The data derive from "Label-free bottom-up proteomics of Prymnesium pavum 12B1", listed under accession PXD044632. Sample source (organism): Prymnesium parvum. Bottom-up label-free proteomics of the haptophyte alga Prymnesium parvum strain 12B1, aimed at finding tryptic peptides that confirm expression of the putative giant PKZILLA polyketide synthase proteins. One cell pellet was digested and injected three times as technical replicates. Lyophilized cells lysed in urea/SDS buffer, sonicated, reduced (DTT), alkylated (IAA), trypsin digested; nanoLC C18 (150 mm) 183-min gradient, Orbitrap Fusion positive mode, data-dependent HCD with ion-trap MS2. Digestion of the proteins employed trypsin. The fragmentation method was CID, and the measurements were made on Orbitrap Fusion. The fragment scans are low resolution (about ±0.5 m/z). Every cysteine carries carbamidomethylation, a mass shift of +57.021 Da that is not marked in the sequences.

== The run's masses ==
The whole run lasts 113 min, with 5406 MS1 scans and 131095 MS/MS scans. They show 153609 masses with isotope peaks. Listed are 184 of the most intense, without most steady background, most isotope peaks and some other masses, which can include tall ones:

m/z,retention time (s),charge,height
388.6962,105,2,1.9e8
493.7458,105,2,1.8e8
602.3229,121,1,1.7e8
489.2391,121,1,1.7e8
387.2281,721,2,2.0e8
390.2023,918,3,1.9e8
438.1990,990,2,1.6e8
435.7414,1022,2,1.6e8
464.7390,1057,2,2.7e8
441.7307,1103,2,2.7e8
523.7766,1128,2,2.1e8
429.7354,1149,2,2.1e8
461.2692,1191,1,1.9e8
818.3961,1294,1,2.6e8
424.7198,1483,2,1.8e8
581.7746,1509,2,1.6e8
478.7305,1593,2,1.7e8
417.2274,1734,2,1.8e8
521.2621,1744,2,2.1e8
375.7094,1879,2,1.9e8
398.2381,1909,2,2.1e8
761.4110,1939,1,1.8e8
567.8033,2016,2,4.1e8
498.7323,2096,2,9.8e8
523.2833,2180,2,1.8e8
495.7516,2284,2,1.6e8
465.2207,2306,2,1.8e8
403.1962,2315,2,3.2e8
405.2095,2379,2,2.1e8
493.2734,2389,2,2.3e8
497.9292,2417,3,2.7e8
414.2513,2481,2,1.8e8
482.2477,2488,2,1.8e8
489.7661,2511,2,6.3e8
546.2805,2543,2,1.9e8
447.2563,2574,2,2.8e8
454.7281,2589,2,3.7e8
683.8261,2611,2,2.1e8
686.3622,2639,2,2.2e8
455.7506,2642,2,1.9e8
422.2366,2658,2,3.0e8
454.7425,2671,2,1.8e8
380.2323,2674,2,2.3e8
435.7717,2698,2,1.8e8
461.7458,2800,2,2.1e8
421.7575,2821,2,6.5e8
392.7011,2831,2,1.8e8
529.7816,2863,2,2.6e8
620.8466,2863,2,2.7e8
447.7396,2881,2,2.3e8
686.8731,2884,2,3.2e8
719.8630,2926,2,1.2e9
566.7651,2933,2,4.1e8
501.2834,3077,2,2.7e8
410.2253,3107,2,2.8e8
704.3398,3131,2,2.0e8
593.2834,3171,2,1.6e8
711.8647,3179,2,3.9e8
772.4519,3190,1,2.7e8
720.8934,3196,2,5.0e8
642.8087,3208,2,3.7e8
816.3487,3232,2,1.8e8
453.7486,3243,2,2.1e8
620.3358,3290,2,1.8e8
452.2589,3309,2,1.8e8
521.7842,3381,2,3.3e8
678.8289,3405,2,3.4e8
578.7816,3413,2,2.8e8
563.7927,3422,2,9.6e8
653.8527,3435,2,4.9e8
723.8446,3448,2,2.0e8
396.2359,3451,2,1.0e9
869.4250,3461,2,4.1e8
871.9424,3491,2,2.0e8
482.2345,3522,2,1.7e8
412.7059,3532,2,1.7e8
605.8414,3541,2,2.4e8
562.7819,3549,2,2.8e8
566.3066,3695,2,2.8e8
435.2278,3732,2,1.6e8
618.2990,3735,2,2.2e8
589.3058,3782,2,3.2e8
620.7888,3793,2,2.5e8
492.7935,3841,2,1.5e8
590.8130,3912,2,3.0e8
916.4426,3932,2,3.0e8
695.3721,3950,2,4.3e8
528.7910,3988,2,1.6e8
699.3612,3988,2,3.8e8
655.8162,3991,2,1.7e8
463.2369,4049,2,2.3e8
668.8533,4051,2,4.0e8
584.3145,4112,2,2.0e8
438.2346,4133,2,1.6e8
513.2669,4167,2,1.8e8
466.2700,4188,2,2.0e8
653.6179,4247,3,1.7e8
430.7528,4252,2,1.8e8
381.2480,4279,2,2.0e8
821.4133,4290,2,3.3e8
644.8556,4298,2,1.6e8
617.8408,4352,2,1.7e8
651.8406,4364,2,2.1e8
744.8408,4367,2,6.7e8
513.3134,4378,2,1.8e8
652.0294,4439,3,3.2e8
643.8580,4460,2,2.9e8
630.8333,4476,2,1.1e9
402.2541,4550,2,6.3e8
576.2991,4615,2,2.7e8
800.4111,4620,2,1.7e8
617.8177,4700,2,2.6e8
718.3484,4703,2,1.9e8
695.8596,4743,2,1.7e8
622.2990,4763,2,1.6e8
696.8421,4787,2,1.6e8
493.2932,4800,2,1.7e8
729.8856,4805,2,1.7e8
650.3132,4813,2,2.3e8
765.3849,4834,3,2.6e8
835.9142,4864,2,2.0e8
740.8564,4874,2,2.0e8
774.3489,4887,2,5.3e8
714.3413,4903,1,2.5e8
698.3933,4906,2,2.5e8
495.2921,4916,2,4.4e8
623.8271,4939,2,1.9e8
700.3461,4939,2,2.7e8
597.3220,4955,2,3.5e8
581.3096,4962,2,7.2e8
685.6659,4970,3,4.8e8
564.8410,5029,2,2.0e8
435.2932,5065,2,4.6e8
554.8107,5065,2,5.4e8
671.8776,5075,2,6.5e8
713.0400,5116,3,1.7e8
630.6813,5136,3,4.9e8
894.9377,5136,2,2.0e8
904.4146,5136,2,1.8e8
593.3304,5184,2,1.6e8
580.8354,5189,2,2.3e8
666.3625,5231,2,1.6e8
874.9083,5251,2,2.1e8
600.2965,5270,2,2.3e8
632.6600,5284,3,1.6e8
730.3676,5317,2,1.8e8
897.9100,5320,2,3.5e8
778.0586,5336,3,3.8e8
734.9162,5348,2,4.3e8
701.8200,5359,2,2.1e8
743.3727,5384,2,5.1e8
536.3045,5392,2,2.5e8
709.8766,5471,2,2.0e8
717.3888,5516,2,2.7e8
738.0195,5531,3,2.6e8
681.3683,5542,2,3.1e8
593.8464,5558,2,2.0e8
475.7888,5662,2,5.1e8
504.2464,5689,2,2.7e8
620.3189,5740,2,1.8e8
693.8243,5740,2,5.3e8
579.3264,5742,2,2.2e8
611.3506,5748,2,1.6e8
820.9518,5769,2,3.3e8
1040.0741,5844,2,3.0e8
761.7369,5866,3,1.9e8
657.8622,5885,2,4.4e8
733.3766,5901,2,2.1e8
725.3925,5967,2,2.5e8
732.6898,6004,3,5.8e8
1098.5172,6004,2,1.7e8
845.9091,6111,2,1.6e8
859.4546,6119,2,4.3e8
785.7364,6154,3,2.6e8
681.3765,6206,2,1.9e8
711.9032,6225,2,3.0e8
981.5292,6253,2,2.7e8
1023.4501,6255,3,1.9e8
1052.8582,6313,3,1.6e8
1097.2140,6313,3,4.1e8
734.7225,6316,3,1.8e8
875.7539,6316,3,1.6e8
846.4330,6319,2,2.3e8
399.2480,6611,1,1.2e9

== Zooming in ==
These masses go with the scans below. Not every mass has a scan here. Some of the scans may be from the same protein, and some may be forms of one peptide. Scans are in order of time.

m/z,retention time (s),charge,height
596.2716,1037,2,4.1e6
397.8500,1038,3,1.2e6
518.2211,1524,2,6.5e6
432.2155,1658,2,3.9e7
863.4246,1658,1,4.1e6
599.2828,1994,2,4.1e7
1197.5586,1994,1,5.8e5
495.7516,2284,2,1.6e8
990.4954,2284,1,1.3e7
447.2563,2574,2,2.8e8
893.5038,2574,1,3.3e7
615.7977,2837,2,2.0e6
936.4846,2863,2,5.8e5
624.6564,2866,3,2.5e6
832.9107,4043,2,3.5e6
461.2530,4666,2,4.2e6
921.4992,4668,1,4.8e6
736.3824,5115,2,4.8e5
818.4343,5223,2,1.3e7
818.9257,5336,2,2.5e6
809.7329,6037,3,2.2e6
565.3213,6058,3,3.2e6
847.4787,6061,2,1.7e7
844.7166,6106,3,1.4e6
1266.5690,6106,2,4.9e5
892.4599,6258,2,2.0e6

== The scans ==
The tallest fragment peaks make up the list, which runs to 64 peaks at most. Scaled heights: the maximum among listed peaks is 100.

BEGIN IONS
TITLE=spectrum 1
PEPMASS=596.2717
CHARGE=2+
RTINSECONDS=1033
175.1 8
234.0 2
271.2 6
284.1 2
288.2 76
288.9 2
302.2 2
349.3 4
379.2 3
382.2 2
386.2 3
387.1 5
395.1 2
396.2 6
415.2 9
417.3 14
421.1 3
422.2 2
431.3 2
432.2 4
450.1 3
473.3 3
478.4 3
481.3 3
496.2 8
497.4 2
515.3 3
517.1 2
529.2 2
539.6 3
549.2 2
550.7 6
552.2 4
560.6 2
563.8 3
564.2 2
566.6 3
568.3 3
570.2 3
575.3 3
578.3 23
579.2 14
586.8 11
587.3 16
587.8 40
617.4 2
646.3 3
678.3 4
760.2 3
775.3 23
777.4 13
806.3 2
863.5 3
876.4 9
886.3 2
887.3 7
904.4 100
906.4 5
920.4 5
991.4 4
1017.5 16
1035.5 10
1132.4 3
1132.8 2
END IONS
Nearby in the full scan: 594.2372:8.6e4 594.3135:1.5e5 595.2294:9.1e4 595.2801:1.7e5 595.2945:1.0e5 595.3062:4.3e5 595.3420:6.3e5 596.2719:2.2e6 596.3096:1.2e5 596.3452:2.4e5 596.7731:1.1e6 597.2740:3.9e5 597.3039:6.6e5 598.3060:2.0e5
First choice: REECAEELR (99%)
Marked peaks: y1+ (175.1); y2+ (288.2); y3+ (417.3); y5+ (617.4); y6+ (777.4); y7+ (906.4); y8+ (1035.5); b3+ (415.2); b4+ (575.3); b5+ (646.3); b6+ (775.3); b7+ (904.4); b8+ (1017.5); y2-NH3+ (271.2); y6-NH3+ (760.2); b7-H2O+ (886.3); b7-NH3+ (887.3); a3+ (387.1); a7+ (876.4); p-H2O++ (587.3)

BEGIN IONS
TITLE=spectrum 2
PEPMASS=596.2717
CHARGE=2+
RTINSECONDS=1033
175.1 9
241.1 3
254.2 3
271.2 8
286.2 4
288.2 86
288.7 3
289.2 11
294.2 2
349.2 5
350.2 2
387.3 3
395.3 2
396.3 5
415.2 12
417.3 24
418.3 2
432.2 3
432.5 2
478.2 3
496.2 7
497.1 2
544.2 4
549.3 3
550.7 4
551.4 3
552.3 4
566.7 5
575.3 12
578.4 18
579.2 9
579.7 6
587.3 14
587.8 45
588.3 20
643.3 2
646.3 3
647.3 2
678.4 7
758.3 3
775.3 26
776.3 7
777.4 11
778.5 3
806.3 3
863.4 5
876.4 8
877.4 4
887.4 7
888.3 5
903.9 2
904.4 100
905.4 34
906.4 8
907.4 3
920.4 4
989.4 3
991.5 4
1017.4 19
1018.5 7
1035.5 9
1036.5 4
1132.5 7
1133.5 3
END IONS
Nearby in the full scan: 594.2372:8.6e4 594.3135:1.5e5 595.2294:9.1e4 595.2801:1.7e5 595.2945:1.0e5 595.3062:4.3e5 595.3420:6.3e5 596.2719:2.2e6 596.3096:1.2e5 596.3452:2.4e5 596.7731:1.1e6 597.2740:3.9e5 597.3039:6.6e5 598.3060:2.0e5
The same precursor as scan 1 and at about the same time. Shared peaks include that scan's b6+, b7+, b8+, y1+, y2+, y3+, y6+ and y8+.
First choice: REECAEELR (99%)
Marked peaks: y1+ (175.1); y2+ (288.2); y3+ (417.3); y6+ (777.4); y8+ (1035.5); b2+ (286.2); b3+ (415.2); b4+ (575.3); b5+ (646.3); b6+ (775.3); b7+ (904.4); b8+ (1017.4); y2-NH3+ (271.2); b6-NH3+ (758.3); b7-NH3+ (887.4); a3+ (387.3); a7+ (876.4); p-H2O++ (587.3); y3+ M+1 (418.3); b6+ M+1 (776.3); y6+ M+1 (778.5); b7+ M+1 (905.4); y8+ M+1 (1036.5)

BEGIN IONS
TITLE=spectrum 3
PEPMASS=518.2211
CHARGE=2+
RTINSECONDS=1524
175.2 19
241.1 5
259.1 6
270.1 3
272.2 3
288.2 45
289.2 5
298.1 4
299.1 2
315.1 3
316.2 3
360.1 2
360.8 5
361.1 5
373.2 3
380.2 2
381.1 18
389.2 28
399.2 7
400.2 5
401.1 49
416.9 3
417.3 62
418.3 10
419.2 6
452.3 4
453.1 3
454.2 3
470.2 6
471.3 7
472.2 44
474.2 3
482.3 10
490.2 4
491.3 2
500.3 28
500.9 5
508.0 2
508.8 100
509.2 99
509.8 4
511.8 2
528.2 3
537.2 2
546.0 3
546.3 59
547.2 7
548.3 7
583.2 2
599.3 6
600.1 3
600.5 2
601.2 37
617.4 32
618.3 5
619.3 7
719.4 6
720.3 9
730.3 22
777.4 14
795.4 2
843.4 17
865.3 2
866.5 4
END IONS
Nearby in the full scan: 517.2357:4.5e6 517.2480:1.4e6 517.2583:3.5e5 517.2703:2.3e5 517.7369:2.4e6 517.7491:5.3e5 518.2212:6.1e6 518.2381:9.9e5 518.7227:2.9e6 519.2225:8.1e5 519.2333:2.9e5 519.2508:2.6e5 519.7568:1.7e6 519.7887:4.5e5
Compared with scan 1, this peptide measures about 156.10 Da lighter. The peaks in common include scan 1's y1+, y2+, y3+, y5+ and y6+. Moved by the same mass: that scan's b3+ to 259.1 (b2+ here), b5+ to 490.2 (b4+ here), b6+ to 619.3 (b5+ here).
First choice: EECAEELR (99%)
Marked peaks: y1+ (175.2); y2+ (288.2); y3+ (417.3); y4+ (546.3); y5+ (617.4); y6+ (777.4); y6++ (389.2); b2+ (259.1); b4+ (490.2); b5+ (619.3); y5-H2O+ (599.3); b2-H2O+ (241.1); b3-H2O+ (401.1); b4-H2O+ (472.2); b5-H2O+ (601.2); b6-H2O+ (730.3); b7-H2O+ (843.4); a6+ (720.3); p-H2O++ (508.8); y3+ M+1 (418.3); y4+ M+1 (547.2); y5-H2O+ M+1 (600.1); y5+ M+1 (618.3)

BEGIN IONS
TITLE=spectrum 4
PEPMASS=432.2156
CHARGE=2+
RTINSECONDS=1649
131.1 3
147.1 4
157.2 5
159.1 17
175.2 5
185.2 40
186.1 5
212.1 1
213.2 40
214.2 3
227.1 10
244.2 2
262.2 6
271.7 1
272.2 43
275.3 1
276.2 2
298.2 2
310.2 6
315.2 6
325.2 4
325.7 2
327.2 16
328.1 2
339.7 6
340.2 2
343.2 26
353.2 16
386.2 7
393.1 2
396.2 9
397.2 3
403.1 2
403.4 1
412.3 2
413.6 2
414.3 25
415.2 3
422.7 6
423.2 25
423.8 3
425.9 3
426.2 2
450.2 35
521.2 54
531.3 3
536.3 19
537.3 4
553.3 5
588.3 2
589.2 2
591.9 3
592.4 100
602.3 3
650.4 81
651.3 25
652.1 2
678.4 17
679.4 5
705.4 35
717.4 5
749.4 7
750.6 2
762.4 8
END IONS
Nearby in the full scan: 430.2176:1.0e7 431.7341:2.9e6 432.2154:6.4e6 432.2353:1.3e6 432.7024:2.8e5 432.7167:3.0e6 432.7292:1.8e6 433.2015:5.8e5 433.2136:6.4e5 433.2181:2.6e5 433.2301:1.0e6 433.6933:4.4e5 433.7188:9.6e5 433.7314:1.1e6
First choice: TGLAAGMDK (99%)
Marked peaks: y1+ (147.1); y2+ (262.2); y4+ (450.2); y5+ (521.2); y6+ (592.4); y7+ (705.4); y7++ (353.2); y8+ (762.4); b2+ (159.1); b3+ (272.2); b4+ (343.2); b5+ (414.3); b7+ (602.3); b8+ (717.4); b4-H2O+ (325.2); b5-H2O+ (396.2); a2+ (131.1); a4+ (315.2); p-H2O++ (423.2); b5-H2O+ M+1 (397.2); b5+ M+1 (415.2)

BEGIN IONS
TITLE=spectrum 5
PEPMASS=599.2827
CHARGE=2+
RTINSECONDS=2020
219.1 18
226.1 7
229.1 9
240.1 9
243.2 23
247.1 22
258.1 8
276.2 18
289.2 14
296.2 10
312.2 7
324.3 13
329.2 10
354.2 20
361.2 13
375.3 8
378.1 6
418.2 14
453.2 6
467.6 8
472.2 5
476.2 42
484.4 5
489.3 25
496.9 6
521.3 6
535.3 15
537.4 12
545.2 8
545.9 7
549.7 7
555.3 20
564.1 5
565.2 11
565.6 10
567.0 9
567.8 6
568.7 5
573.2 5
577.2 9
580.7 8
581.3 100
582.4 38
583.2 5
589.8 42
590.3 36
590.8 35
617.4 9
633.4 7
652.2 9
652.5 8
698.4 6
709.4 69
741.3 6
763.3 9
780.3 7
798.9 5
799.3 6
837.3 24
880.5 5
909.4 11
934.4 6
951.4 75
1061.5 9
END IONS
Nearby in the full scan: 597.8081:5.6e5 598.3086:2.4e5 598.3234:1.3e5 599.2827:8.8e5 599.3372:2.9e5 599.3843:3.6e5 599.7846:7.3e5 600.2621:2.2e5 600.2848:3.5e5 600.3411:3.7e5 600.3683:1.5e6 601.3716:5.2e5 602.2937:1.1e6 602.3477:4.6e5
First choice: FVNQGAYENR (99%)
Marked peaks: y2+ (289.2); y3+ (418.2); y4+ (581.3); y5+ (652.2); y6+ (709.4); y7+ (837.3); y8+ (951.4); y8++ (476.2); b2+ (247.1); b3+ (361.2); b4+ (489.3); b6+ (617.4); b7+ (780.3); b8+ (909.4); y8-NH3+ (934.4); b2-H2O+ (229.1); b4-NH3+ (472.2); b7-NH3+ (763.3); a2+ (219.1); p-H2O++ (589.8); y4+ M+1 (582.4)

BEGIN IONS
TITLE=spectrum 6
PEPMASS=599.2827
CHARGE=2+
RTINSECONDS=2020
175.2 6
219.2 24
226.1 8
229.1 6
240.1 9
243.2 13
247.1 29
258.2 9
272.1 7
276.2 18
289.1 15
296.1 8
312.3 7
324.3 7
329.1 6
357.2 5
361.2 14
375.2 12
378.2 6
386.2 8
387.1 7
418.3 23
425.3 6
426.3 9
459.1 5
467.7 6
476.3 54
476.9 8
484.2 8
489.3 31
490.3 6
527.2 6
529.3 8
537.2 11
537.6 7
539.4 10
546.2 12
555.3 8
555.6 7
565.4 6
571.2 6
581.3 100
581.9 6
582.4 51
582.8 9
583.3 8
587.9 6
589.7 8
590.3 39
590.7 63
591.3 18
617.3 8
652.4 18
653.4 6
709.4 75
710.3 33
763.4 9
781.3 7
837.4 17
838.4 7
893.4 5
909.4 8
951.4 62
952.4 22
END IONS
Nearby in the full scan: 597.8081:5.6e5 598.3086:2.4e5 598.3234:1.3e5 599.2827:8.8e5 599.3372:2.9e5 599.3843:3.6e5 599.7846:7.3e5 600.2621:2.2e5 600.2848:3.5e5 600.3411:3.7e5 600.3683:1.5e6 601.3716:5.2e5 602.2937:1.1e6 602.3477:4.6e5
Same precursor as scan 5 and at about the same time. Recurring here: scan 5's y2+, y3+, y4+, y5+, y6+, y7+, y8+ and y8++.
First choice: FVNQGAYENR (99%)
Marked peaks: y1+ (175.2); y2+ (289.1); y3+ (418.3); y4+ (581.3); y5+ (652.4); y6+ (709.4); y7+ (837.4); y8+ (951.4); y8++ (476.3); b2+ (247.1); b3+ (361.2); b4+ (489.3); b5+ (546.2); b6+ (617.3); b8+ (909.4); y2-NH3+ (272.1); b2-H2O+ (229.1); b5-NH3+ (529.3); b7-NH3+ (763.4); a2+ (219.2); p-H2O++ (590.7); b4+ M+1 (490.3); y5+ M+1 (653.4); y6+ M+1 (710.3); y7+ M+1 (838.4); y8+ M+1 (952.4)

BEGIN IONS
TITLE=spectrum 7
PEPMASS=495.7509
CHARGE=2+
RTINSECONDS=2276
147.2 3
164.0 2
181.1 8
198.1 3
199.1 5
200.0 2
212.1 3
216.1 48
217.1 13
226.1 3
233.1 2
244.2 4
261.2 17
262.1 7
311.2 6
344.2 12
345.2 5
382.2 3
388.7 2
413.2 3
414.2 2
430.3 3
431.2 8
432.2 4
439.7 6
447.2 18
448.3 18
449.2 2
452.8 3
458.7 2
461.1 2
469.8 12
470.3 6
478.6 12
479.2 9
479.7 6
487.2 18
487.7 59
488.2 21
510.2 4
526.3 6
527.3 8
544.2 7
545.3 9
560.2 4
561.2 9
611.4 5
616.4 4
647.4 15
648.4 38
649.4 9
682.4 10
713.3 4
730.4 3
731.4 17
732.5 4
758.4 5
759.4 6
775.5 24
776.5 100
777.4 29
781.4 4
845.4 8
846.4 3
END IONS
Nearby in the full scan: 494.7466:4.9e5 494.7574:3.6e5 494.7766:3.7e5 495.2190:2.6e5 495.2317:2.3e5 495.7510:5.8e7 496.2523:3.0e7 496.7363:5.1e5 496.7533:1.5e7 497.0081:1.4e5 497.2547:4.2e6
First choice: SQQSLWNK (99%)
Marked peaks: y1+ (147.2); y2+ (261.2); y3+ (447.2); y5+ (647.4); y6+ (775.5); b2+ (216.1); b3+ (344.2); b4+ (431.2); b5+ (544.2); b6+ (730.4); y2-NH3+ (244.2); y3-NH3+ (430.3); y6-NH3+ (758.4); b2-H2O+ (198.1); b2-NH3+ (199.1); b4-H2O+ (413.2); b5-H2O+ (526.3); b5-NH3+ (527.3); b6-NH3+ (713.3); p-NH3++ (487.7)

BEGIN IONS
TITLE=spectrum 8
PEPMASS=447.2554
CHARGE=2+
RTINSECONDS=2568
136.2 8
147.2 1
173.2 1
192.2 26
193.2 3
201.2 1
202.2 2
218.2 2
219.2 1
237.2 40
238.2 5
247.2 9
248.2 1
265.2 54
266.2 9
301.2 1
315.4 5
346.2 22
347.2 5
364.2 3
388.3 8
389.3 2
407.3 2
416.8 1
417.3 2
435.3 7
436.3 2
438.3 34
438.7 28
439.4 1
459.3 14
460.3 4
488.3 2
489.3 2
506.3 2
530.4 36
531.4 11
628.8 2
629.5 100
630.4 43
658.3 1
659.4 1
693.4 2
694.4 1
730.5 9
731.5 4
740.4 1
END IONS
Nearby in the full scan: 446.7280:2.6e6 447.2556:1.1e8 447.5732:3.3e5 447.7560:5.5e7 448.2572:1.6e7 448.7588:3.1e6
First choice: YTVAAGLAK (99%)
Marked peaks: y1+ (147.2); y2+ (218.2); y4+ (388.3); y5+ (459.3); y6+ (530.4); y7+ (629.5); y7++ (315.4); y8+ (730.5); b2+ (265.2); b3+ (364.2); b4+ (435.3); b5+ (506.3); b2-H2O+ (247.2); b3-H2O+ (346.2); b5-H2O+ (488.3); a2+ (237.2); p-H2O++ (438.3); y4+ M+1 (389.3); b4+ M+1 (436.3); y5+ M+1 (460.3); y6+ M+1 (531.4); y7+ M+1 (630.4); y8+ M+1 (731.5)

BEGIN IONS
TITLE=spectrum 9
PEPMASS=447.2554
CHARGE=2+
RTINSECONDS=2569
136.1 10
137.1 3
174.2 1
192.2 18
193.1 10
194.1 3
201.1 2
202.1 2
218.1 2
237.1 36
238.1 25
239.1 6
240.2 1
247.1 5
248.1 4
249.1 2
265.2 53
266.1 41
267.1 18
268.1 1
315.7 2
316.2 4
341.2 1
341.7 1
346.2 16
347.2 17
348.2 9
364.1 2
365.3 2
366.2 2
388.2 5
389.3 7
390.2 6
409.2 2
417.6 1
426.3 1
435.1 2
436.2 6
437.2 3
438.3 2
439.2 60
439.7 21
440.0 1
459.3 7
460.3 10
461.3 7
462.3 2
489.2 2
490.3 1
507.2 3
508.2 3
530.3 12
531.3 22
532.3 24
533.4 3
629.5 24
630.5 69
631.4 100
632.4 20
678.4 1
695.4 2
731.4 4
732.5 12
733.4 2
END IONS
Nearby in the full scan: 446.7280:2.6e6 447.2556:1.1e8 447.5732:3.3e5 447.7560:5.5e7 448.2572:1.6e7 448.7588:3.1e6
The same precursor as scan 8 and at about the same time. Shared peaks include that scan's b2+, b3+, y2+, y4+, y5+, y6+ and y7+.
First choice: YTVAAGLAK (99%)
Marked peaks: y2+ (218.1); y4+ (388.2); y5+ (459.3); y6+ (530.3); y7+ (629.5); b2+ (265.2); b3+ (364.1); b2-H2O+ (247.1); b3-H2O+ (346.2); a2+ (237.1); p-NH3++ (439.2)

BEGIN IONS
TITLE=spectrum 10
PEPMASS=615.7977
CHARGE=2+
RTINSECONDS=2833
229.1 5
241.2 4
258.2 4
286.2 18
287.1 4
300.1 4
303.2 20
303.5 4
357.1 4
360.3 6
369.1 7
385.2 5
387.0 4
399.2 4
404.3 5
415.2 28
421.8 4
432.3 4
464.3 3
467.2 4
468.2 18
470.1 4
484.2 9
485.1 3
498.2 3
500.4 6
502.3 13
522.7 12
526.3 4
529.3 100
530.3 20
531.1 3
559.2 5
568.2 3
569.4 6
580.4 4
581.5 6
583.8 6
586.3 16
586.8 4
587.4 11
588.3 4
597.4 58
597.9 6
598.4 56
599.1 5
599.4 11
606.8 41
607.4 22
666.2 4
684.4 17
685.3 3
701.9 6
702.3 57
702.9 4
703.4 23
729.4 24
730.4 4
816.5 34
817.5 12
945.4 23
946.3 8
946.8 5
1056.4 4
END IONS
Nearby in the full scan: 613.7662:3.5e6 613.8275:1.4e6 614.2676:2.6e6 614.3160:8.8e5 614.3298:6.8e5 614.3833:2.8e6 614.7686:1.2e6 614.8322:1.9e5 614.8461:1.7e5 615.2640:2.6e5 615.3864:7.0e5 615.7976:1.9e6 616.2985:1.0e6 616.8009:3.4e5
First choice: DAVESLSPEQR (99%)
Marked peaks: y2+ (303.2); y3+ (432.3); y4+ (529.3); y6+ (729.4); y7+ (816.5); y8+ (945.4); y9++ (522.7); b3+ (286.2); b4+ (415.2); b5+ (502.3); b7+ (702.3); b10+ (1056.4); b5-H2O+ (484.2); b6-H2O+ (597.4); b7-H2O+ (684.4); a3+ (258.2); p-H2O++ (606.8); b5-H2O+ M+1 (485.1); y4+ M+1 (530.3); b7-H2O+ M+1 (685.3); y6+ M+1 (730.4); y7+ M+1 (817.5); y8+ M+1 (946.3)

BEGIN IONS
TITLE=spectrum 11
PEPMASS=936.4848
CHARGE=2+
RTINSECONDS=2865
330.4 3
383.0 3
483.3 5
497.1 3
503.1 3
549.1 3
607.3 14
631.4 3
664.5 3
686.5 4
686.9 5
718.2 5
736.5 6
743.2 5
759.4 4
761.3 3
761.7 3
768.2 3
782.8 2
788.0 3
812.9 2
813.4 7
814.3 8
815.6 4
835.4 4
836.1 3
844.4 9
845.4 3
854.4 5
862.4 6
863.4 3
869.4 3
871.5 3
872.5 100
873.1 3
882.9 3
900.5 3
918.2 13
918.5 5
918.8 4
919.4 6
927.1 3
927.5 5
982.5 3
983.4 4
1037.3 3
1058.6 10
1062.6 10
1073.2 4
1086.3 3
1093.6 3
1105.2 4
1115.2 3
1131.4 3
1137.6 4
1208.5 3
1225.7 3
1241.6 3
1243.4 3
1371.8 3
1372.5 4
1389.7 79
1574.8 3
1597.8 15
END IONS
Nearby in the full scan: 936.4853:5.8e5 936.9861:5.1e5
First choice: ALLGKPTESTLNQEDQK (99%)
Marked peaks: y6+ (761.3); y9+ (1062.6); y12+ (1389.7); y13++ (759.4); y14+ (1574.8); y14++ (788.0); y15++ (844.4); b5+ (483.3); b12+ (1225.7); b15+ (1597.8); y12-H2O+ (1371.8); b7-NH3+ (664.5); b11-H2O+ (1093.6); b12-NH3+ (1208.5); p-H2O++ (927.5)

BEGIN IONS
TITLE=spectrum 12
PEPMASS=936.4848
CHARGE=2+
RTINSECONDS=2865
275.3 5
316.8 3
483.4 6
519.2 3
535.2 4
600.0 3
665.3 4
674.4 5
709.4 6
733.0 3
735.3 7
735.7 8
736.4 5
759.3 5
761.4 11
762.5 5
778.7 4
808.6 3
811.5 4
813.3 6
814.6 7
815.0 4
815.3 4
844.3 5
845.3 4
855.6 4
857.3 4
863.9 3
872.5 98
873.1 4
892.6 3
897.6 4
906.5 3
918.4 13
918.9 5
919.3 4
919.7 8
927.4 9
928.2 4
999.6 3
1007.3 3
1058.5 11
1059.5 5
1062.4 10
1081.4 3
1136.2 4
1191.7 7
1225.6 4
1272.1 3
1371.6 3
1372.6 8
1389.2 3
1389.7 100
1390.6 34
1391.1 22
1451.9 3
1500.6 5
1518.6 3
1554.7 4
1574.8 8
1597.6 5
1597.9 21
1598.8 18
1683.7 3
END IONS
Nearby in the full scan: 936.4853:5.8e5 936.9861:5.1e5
The same precursor as scan 11 and at about the same time. Recurring here: that scan's b5+, b12+, b15+, y6+, y9+, y12+ and y14+.
First choice: ALLGKPTESTLNQEDQK (99%)
Marked peaks: y2+ (275.3); y4+ (519.2); y6+ (761.4); y9+ (1062.4); y10+ (1191.7); y12+ (1389.7); y14+ (1574.8); b5+ (483.4); b9+ (897.6); b12+ (1225.6); b15+ (1597.9); y12-H2O+ (1371.6); y12-NH3+ (1372.6); p-H2O++ (927.4); y6+ M+1 (762.5); y12+ M+1 (1390.6); b15+ M+1 (1598.8)

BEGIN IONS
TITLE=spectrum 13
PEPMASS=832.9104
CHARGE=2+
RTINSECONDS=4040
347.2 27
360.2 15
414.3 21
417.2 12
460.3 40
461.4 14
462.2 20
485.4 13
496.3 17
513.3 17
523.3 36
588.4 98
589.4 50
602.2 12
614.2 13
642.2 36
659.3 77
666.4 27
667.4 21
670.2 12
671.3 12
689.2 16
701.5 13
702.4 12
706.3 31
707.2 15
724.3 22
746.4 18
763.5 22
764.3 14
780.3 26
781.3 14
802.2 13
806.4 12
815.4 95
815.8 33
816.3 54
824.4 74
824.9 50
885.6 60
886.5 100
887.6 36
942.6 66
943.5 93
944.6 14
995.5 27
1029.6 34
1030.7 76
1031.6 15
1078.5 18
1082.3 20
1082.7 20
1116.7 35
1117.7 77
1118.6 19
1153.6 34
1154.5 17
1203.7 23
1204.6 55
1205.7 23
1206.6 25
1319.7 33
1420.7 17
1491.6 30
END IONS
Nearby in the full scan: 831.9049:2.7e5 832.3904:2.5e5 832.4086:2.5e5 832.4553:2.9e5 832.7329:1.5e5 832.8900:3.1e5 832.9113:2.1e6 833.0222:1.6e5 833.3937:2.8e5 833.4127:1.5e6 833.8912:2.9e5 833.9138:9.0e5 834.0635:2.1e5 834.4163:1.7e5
First choice: FANESSSGPSLQLTAR (99%)
Marked peaks: y3+ (347.2); y4+ (460.3); y5+ (588.4); y6+ (701.5); y8+ (885.6); y9+ (942.6); y10+ (1029.6); y11+ (1116.7); y12+ (1203.7); b4+ (462.2); b8+ (780.3); b7-NH3+ (706.3); y4+ M+1 (461.4); y5+ M+1 (589.4); b7-NH3+ M+1 (707.2); b8+ M+1 (781.3)

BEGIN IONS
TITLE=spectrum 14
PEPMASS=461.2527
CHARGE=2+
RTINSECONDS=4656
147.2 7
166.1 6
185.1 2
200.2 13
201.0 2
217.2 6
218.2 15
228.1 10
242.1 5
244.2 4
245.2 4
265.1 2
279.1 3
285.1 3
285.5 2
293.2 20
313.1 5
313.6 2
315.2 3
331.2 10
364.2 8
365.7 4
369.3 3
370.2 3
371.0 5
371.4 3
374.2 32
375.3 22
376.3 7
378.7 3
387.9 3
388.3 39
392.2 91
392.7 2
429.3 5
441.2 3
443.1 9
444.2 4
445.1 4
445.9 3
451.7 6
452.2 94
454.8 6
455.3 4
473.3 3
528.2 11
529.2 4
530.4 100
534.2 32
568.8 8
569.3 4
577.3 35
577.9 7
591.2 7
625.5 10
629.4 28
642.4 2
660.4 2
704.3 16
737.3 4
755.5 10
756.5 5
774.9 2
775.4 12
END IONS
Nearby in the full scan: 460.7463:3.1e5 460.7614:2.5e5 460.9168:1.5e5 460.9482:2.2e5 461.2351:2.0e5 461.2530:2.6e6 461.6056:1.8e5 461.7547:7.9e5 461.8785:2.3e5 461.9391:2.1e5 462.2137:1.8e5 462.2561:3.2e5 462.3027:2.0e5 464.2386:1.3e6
Relative to scan 8, this peptide measures about 27.99 Da heavier. The peaks in common include scan 8's y1+, y2+, y4+, y6+ and y7+. Moved by the same mass: scan 8's b2+ to 293.2, b3+ to 392.2, b5+ to 534.2.
First choice: (fo)-YTVAAGLAK (90%)
Marked peaks: y1+ (147.2); y2+ (218.2); y3+ (331.2); y4+ (388.3); y6+ (530.4); y7+ (629.4); b2+ (293.2); b3+ (392.2); b5+ (534.2); b6+ (591.2); b7+ (704.3); b8+ (775.4); y2-H2O+ (200.2); b3-H2O+ (374.2); a2+ (265.1); a3+ (364.2); p-H2O++ (452.2)

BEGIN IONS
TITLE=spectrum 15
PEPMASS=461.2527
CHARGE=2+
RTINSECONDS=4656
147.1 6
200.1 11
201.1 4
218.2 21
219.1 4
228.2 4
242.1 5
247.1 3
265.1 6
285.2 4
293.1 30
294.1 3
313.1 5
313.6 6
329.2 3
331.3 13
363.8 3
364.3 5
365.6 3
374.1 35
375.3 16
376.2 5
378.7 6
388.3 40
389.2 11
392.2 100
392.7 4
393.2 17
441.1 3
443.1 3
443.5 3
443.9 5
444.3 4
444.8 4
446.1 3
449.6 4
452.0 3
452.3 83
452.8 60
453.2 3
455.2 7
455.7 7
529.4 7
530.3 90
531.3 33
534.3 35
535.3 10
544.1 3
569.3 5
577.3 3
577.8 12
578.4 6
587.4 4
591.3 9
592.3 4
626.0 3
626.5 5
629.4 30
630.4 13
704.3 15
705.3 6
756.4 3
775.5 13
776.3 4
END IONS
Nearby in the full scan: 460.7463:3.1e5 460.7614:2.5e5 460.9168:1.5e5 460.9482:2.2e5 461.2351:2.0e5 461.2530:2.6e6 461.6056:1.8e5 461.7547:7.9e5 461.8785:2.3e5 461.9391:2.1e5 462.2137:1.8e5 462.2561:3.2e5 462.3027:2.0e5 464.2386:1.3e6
The same precursor as scan 14 and at about the same time. The peaks in common include scan 14's b7+, b8+, y1+, y2+, y3+, y4+, y6+ and y7+.
First choice: (fo)-YTVAAGLAK (90%)
Marked peaks: y1+ (147.1); y2+ (218.2); y3+ (331.3); y4+ (388.3); y6+ (530.3); y7+ (629.4); b2+ (293.1); b3+ (392.2); b5+ (534.3); b6+ (591.3); b7+ (704.3); b8+ (775.5); y2-H2O+ (200.1); b3-H2O+ (374.1); a2+ (265.1); a3+ (364.3); p-H2O++ (452.3); y4+ M+1 (389.2); y6+ M+1 (531.3); b5+ M+1 (535.3); b6+ M+1 (592.3); y7+ M+1 (630.4); b7+ M+1 (705.3); b8+ M+1 (776.3)

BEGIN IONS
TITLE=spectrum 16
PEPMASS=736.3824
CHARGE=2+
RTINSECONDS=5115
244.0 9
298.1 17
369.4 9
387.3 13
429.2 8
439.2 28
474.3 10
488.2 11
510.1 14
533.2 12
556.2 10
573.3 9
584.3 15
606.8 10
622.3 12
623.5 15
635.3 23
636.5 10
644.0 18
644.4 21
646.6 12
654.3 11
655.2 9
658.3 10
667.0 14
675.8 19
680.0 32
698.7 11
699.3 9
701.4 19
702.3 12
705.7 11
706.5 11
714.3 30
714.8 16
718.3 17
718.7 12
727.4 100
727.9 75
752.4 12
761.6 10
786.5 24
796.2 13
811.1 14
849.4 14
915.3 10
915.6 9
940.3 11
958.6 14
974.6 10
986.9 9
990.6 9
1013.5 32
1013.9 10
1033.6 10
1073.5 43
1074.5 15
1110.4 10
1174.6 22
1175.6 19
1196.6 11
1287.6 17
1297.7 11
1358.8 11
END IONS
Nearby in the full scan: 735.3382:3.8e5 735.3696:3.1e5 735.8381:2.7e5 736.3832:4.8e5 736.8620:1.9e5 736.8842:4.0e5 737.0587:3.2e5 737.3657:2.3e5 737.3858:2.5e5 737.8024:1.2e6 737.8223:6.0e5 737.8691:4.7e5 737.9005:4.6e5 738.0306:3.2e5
First choice: IALTSAEYLAYEK (99%)
Marked peaks: y3+ (439.2); y4+ (510.1); y5+ (623.5); y6+ (786.5); y7+ (915.3); y9+ (1073.5); y10+ (1174.6); y11+ (1287.6); y11++ (644.4); y12+ (1358.8); y12++ (680.0); b3+ (298.1); b8+ (849.4); b10+ (1033.6); b11+ (1196.6); p-H2O++ (727.4); y9+ M+1 (1074.5); y10+ M+1 (1175.6)

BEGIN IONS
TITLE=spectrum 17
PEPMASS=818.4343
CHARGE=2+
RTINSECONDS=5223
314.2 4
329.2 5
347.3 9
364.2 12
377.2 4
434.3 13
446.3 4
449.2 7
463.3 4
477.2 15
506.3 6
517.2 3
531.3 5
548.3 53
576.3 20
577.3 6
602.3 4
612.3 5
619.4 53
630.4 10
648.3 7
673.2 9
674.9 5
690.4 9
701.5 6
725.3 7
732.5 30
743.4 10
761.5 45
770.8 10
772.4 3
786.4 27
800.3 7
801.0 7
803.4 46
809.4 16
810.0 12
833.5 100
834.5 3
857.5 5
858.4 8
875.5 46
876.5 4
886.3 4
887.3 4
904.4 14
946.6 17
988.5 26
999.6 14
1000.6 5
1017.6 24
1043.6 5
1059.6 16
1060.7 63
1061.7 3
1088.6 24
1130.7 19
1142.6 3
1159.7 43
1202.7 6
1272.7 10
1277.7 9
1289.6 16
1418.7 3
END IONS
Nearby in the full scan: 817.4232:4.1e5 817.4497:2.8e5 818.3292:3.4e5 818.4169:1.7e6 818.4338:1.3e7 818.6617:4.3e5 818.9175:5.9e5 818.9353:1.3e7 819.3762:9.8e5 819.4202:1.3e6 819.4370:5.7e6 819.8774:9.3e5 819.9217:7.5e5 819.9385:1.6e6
First choice: YAEIVNITLANGTTR (99%)
Marked peaks: y3+ (377.2); y4+ (434.3); y5+ (548.3); y6+ (619.4); y7+ (732.5); y8+ (833.5); y9+ (946.6); y10+ (1060.7); y11+ (1159.7); y12+ (1272.7); y13++ (701.5); b3+ (364.2); b4+ (477.2); b5+ (576.3); b6+ (690.4); b7+ (803.4); b8+ (904.4); b9+ (1017.6); b10+ (1088.6); b11+ (1202.7); y5-NH3+ (531.3); y6-NH3+ (602.3); y10-NH3+ (1043.6); y11-NH3+ (1142.6); b6-NH3+ (673.2); b7-NH3+ (786.4); b9-H2O+ (999.6); a4+ (449.2); p-H2O++ (809.4); b5+ M+1 (577.3); y8+ M+1 (834.5); y10+ M+1 (1061.7)

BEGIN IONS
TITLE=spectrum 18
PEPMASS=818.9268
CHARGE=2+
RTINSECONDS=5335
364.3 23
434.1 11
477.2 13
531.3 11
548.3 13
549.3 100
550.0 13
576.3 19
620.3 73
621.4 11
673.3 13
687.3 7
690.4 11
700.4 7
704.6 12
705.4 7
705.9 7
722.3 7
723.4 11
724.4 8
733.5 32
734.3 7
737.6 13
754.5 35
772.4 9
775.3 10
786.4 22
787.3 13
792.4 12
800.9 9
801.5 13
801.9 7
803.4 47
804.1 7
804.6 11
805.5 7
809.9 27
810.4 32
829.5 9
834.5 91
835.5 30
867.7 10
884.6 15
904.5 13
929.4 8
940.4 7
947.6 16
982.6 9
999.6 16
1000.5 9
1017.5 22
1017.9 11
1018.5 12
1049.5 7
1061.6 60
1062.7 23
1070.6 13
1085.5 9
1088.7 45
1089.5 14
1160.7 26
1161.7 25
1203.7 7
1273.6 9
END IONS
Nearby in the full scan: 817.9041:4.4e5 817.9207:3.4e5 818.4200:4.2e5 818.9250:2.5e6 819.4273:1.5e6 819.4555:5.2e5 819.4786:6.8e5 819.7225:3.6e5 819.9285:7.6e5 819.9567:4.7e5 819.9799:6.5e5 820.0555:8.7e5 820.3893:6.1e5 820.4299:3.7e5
Compared with scan 17, this peptide measures about 0.98 Da heavier. Recurring here: scan 17's b4+, b5+, b6+, b7+, b8+, b9+, b10+ and y4+.
First choice: YAEIVNITLAN(deam)GTTR (98%)
Marked peaks: y4+ (434.1); y5+ (549.3); y6+ (620.3); y7+ (733.5); y8+ (834.5); y9+ (947.6); y10+ (1061.6); y11+ (1160.7); y12+ (1273.6); y14++ (737.6); b3+ (364.3); b4+ (477.2); b5+ (576.3); b6+ (690.4); b7+ (803.4); b8+ (904.5); b9+ (1017.5); b10+ (1088.7); b11+ (1203.7); b6-NH3+ (673.3); b7-NH3+ (786.4); b9-H2O+ (999.6); b10-H2O+ (1070.6); a5+ (548.3); y5-H2O+ or y10++ (531.3); p-H2O++ (809.9); y6+ M+1 (621.4); b7-NH3+ M+1 (787.3); y8+ M+1 (835.5); b9-H2O+ M+1 (1000.5); y10+ M+1 (1062.7); b10+ M+1 (1089.5)

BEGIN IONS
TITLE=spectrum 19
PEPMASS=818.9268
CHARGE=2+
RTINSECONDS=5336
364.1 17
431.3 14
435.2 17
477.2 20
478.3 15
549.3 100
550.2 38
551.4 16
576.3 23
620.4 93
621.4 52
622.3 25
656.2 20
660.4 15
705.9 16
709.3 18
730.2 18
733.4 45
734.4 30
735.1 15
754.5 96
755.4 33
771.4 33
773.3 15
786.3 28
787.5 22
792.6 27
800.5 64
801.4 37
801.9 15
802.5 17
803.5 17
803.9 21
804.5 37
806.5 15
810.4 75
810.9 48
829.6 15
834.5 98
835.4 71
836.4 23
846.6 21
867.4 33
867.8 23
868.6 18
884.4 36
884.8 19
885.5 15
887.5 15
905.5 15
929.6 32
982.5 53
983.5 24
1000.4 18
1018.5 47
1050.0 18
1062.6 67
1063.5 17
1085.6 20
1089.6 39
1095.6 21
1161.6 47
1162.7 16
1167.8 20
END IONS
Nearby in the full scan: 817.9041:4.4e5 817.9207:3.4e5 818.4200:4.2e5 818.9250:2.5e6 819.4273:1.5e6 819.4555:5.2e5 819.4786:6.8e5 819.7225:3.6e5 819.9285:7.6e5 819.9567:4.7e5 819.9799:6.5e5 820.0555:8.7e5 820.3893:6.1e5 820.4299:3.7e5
First choice: YAEIVNITLAN(deam)GTTR (45%); alternatively other (55%)
Marked peaks: y5+ (549.3); y6+ (620.4); y7+ (733.4); y8+ (834.5); b3+ (364.1); b4+ (477.2); b5+ (576.3); b7+ (803.5); b8-NH3+ (887.5); p-H2O++ (810.4); y5+ M+1 (550.2)

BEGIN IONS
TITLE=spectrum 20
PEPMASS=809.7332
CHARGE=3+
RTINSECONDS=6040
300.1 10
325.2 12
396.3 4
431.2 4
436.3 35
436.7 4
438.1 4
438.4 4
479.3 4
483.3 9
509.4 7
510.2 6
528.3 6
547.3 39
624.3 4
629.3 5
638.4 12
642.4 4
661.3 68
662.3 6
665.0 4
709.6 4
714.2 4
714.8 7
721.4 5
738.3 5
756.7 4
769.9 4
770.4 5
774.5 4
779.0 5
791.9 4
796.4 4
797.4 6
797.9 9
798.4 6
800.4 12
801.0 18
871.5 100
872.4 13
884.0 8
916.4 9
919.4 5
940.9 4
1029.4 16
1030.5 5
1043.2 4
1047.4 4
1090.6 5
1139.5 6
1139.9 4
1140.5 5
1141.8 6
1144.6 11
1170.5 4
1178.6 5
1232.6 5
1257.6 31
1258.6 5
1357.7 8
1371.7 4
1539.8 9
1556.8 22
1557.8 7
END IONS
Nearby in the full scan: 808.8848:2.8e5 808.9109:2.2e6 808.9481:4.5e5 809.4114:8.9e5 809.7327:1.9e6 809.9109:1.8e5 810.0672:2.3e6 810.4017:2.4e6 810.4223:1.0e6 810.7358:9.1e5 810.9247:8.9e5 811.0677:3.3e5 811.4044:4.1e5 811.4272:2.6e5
First choice: GPAVLAEDYLDINGQPINPQM(ox)R (99%)
Marked peaks: y4+ (547.3); y5+ (661.3); y6+ (774.5); y7+ (871.5); y7++ (436.3); y10+ (1170.5); y11++ (642.4); b4+ (325.2); b6+ (509.4); b7+ (638.4); b9+ (916.4); b10+ (1029.4); b11+ (1144.6); b12+ (1257.6); b12++ (629.3); b13+ (1371.7); b14++ (714.8); b15+ (1556.8); b15++ (779.0); b17++ (884.0); b18++ (940.9); b15-NH3+ (1539.8); b15-H2O++ (769.9); y5+ M+1 (662.3); y7+ M+1 (872.4); b10+ M+1 (1030.5); b12+ M+1 (1258.6); b15+ M+1 (1557.8)

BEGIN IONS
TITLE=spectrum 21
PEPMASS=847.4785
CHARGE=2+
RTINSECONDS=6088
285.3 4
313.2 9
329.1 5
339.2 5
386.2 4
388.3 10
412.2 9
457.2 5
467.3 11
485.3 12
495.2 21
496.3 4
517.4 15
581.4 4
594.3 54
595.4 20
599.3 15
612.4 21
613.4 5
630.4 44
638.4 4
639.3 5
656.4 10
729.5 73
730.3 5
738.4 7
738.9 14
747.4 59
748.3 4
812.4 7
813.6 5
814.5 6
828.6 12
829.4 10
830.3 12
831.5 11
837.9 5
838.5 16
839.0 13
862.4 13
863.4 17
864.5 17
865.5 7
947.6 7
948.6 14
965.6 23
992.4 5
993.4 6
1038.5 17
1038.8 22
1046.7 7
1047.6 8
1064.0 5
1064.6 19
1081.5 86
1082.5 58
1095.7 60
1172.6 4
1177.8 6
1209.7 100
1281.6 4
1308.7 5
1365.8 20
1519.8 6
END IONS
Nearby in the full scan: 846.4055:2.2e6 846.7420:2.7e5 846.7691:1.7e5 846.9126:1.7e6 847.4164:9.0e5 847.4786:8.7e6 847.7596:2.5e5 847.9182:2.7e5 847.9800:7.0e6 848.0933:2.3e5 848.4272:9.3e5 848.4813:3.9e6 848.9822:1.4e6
First choice: TVQGVNGPLVVLENVR (99%)
Marked peaks: y3+ (388.3); y4+ (517.4); y5+ (630.4); y6+ (729.5); y7+ (828.6); y9+ (1038.8); y10+ (1095.7); y11+ (1209.7); y12+ (1308.7); y13+ (1365.8); y14++ (747.4); b3+ (329.1); b4+ (386.2); b5+ (485.3); b6+ (599.3); b7+ (656.4); b10+ (965.6); b11+ (1064.6); b12+ (1177.8); b15+ (1519.8); y5-H2O+ (612.4); b5-H2O+ (467.3); b6-H2O+ (581.4); b7-H2O+ (638.4); b7-NH3+ (639.3); b10-H2O+ (947.6); b10-NH3+ (948.6); b11-H2O+ (1046.7); b11-NH3+ (1047.6); a5+ (457.2); y6+ M+1 (730.3)

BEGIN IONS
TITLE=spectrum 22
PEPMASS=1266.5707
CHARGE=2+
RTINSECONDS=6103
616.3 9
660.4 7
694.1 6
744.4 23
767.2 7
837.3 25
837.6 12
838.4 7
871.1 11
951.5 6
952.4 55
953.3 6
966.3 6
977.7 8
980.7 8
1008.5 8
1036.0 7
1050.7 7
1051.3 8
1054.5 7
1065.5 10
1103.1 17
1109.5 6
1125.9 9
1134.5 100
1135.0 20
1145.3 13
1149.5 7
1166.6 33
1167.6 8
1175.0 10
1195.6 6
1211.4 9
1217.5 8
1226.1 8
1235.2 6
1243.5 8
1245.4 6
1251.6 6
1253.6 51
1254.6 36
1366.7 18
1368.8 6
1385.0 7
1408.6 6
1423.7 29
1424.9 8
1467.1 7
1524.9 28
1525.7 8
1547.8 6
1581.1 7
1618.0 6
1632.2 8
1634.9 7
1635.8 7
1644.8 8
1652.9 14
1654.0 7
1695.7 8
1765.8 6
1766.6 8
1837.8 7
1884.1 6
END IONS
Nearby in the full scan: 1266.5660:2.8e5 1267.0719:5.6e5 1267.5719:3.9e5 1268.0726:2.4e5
First choice: TYPEEM(ox)IQTGISTIDCMNSVAR (99%)
Marked peaks: y7+ (837.3); y8+ (952.4); y9+ (1065.5); y11+ (1253.6); y12+ (1366.7); y13+ (1423.7); y14+ (1524.9); y15+ (1652.9); y16+ (1765.8); y20++ (1134.5); b6+ (767.2); b8+ (1008.5); b9+ (1109.5); b15+ (1695.7); y6-NH3+ (660.4); y15-H2O+ (1634.9); b10-NH3+ (1149.5); b16-H2O+ (1837.8); a11+ (1251.6); y10+ or b10+ (1166.6); y8+ M+1 (953.3); y11+ M+1 (1254.6); y14+ M+1 (1525.7); y15+ M+1 (1654.0)

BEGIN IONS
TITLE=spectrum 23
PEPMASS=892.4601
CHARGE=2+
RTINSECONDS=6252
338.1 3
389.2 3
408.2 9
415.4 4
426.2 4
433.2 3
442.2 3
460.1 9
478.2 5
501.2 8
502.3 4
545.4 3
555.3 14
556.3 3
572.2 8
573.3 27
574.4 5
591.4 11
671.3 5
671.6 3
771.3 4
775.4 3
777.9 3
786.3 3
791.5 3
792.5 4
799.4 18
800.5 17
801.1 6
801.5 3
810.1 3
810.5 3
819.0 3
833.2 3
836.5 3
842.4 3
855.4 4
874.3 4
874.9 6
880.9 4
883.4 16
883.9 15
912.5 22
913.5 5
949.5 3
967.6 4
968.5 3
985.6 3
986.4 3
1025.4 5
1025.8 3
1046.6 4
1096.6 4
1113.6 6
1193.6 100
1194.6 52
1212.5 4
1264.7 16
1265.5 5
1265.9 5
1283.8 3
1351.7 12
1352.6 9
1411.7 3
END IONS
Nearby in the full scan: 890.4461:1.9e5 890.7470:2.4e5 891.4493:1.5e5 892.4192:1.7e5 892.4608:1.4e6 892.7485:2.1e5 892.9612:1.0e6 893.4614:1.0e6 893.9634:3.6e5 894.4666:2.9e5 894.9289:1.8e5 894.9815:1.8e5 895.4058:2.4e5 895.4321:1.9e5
First choice: IATFSAPALLQVAHESE (99%)
Marked peaks: y4+ (501.2); y5+ (572.2); y6+ (671.3); y7+ (799.4); y8+ (912.5); y9+ (1025.4); y11+ (1193.6); y12+ (1264.7); y13+ (1351.7); b4+ (433.2); b6+ (591.4); b10+ (985.6); b11+ (1113.6); b13+ (1283.8); b4-H2O+ (415.4); b6-H2O+ (573.3); b10-H2O+ (967.6); p-H2O++ (883.4); b6-H2O+ M+1 (574.4); y8+ M+1 (913.5); y11+ M+1 (1194.6); y12+ M+1 (1265.5); y13+ M+1 (1352.6)

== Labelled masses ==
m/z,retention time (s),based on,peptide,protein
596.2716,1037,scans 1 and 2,REECAEELR,60S ribosomal protein L36 (A0AB34ILQ6)
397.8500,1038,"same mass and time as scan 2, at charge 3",REECAEELR,60S ribosomal protein L36 (A0AB34ILQ6)
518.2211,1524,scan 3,EECAEELR,60S ribosomal protein L36 (A0AB34ILQ6)
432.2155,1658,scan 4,TGLAAGMDK,60S ribosomal protein L36 (A0AB34ILQ6)
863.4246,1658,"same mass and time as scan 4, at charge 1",TGLAAGMDK,60S ribosomal protein L36 (A0AB34ILQ6)
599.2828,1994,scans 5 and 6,FVNQGAYENR,Vacuolar proton pump subunit B (A0AB34JWJ6)
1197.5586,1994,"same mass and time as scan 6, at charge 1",FVNQGAYENR,Vacuolar proton pump subunit B (A0AB34JWJ6)
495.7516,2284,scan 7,SQQSLWNK,Uncharacterized protein (A0AB34IJ36)
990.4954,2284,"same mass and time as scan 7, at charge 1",SQQSLWNK,Uncharacterized protein (A0AB34IJ36)
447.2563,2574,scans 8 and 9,YTVAAGLAK,Uncharacterized protein (A0AB34IJ36)
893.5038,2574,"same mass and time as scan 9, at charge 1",YTVAAGLAK,Uncharacterized protein (A0AB34IJ36)
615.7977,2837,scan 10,DAVESLSPEQR,Uncharacterized protein (A0AB34JMU9)
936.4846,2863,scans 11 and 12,ALLGKPTESTLNQEDQK,Uncharacterized protein (A0AB34JMU9)
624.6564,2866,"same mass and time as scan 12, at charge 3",ALLGKPTESTLNQEDQK,Uncharacterized protein (A0AB34JMU9)
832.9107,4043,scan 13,FANESSSGPSLQLTAR,Uncharacterized protein (A0AB34JMU9)
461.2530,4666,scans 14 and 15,(fo)-YTVAAGLAK,Uncharacterized protein (A0AB34IJ36)
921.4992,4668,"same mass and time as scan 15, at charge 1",(fo)-YTVAAGLAK,Uncharacterized protein (A0AB34IJ36)
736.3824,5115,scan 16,IALTSAEYLAYEK,Vacuolar proton pump subunit B (A0AB34JWJ6)
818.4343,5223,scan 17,YAEIVNITLANGTTR,Vacuolar proton pump subunit B (A0AB34JWJ6)
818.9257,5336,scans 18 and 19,YAEIVNITLAN(deam)GTTR,Vacuolar proton pump subunit B (A0AB34JWJ6)
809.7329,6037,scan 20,GPAVLAEDYLDINGQPINPQM(ox)R,Vacuolar proton pump subunit B (A0AB34JWJ6)
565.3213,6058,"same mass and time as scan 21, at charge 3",TVQGVNGPLVVLENVR,Vacuolar proton pump subunit B (A0AB34JWJ6)
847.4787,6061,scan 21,TVQGVNGPLVVLENVR,Vacuolar proton pump subunit B (A0AB34JWJ6)
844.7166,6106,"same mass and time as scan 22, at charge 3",TYPEEM(ox)IQTGISTIDCMNSVAR,Vacuolar proton pump subunit B (A0AB34JWJ6)
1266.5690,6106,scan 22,TYPEEM(ox)IQTGISTIDCMNSVAR,Vacuolar proton pump subunit B (A0AB34JWJ6)
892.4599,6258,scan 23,IATFSAPALLQVAHESE,Uncharacterized protein (A0AB34JMU9)

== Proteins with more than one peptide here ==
- Scans 1, 2, 3 and 4: 3 peptides of 60S ribosomal protein L36 (AB1Y20_011122, A0AB34ILQ6). These scans cover residues 20-28 and 124-132 of its 137 residues.
- Scans 5, 6, 16, 17, 18, 20, 21 and 22: 6 peptides of Vacuolar proton pump subunit B (AB1Y20_020079, A0AB34JWJ6). These scans cover residues 24-39, 43-57, 117-160, 254-266 and 439-448 of its 485 residues. Scan 19 may belong here too.
- Scans 7, 8, 9, 14 and 15: 2 peptides of Uncharacterized protein (AB1Y20_013620, A0AB34IJ36). These scans cover residues 45-53 and 83-90 of its 95 residues.
- Scans 10, 11, 12, 13 and 23: 4 peptides of Uncharacterized protein (AB1Y20_017509, A0AB34JMU9). These scans cover residues 488-503, 554-564, 854-870 and 953-969 of its 969 residues.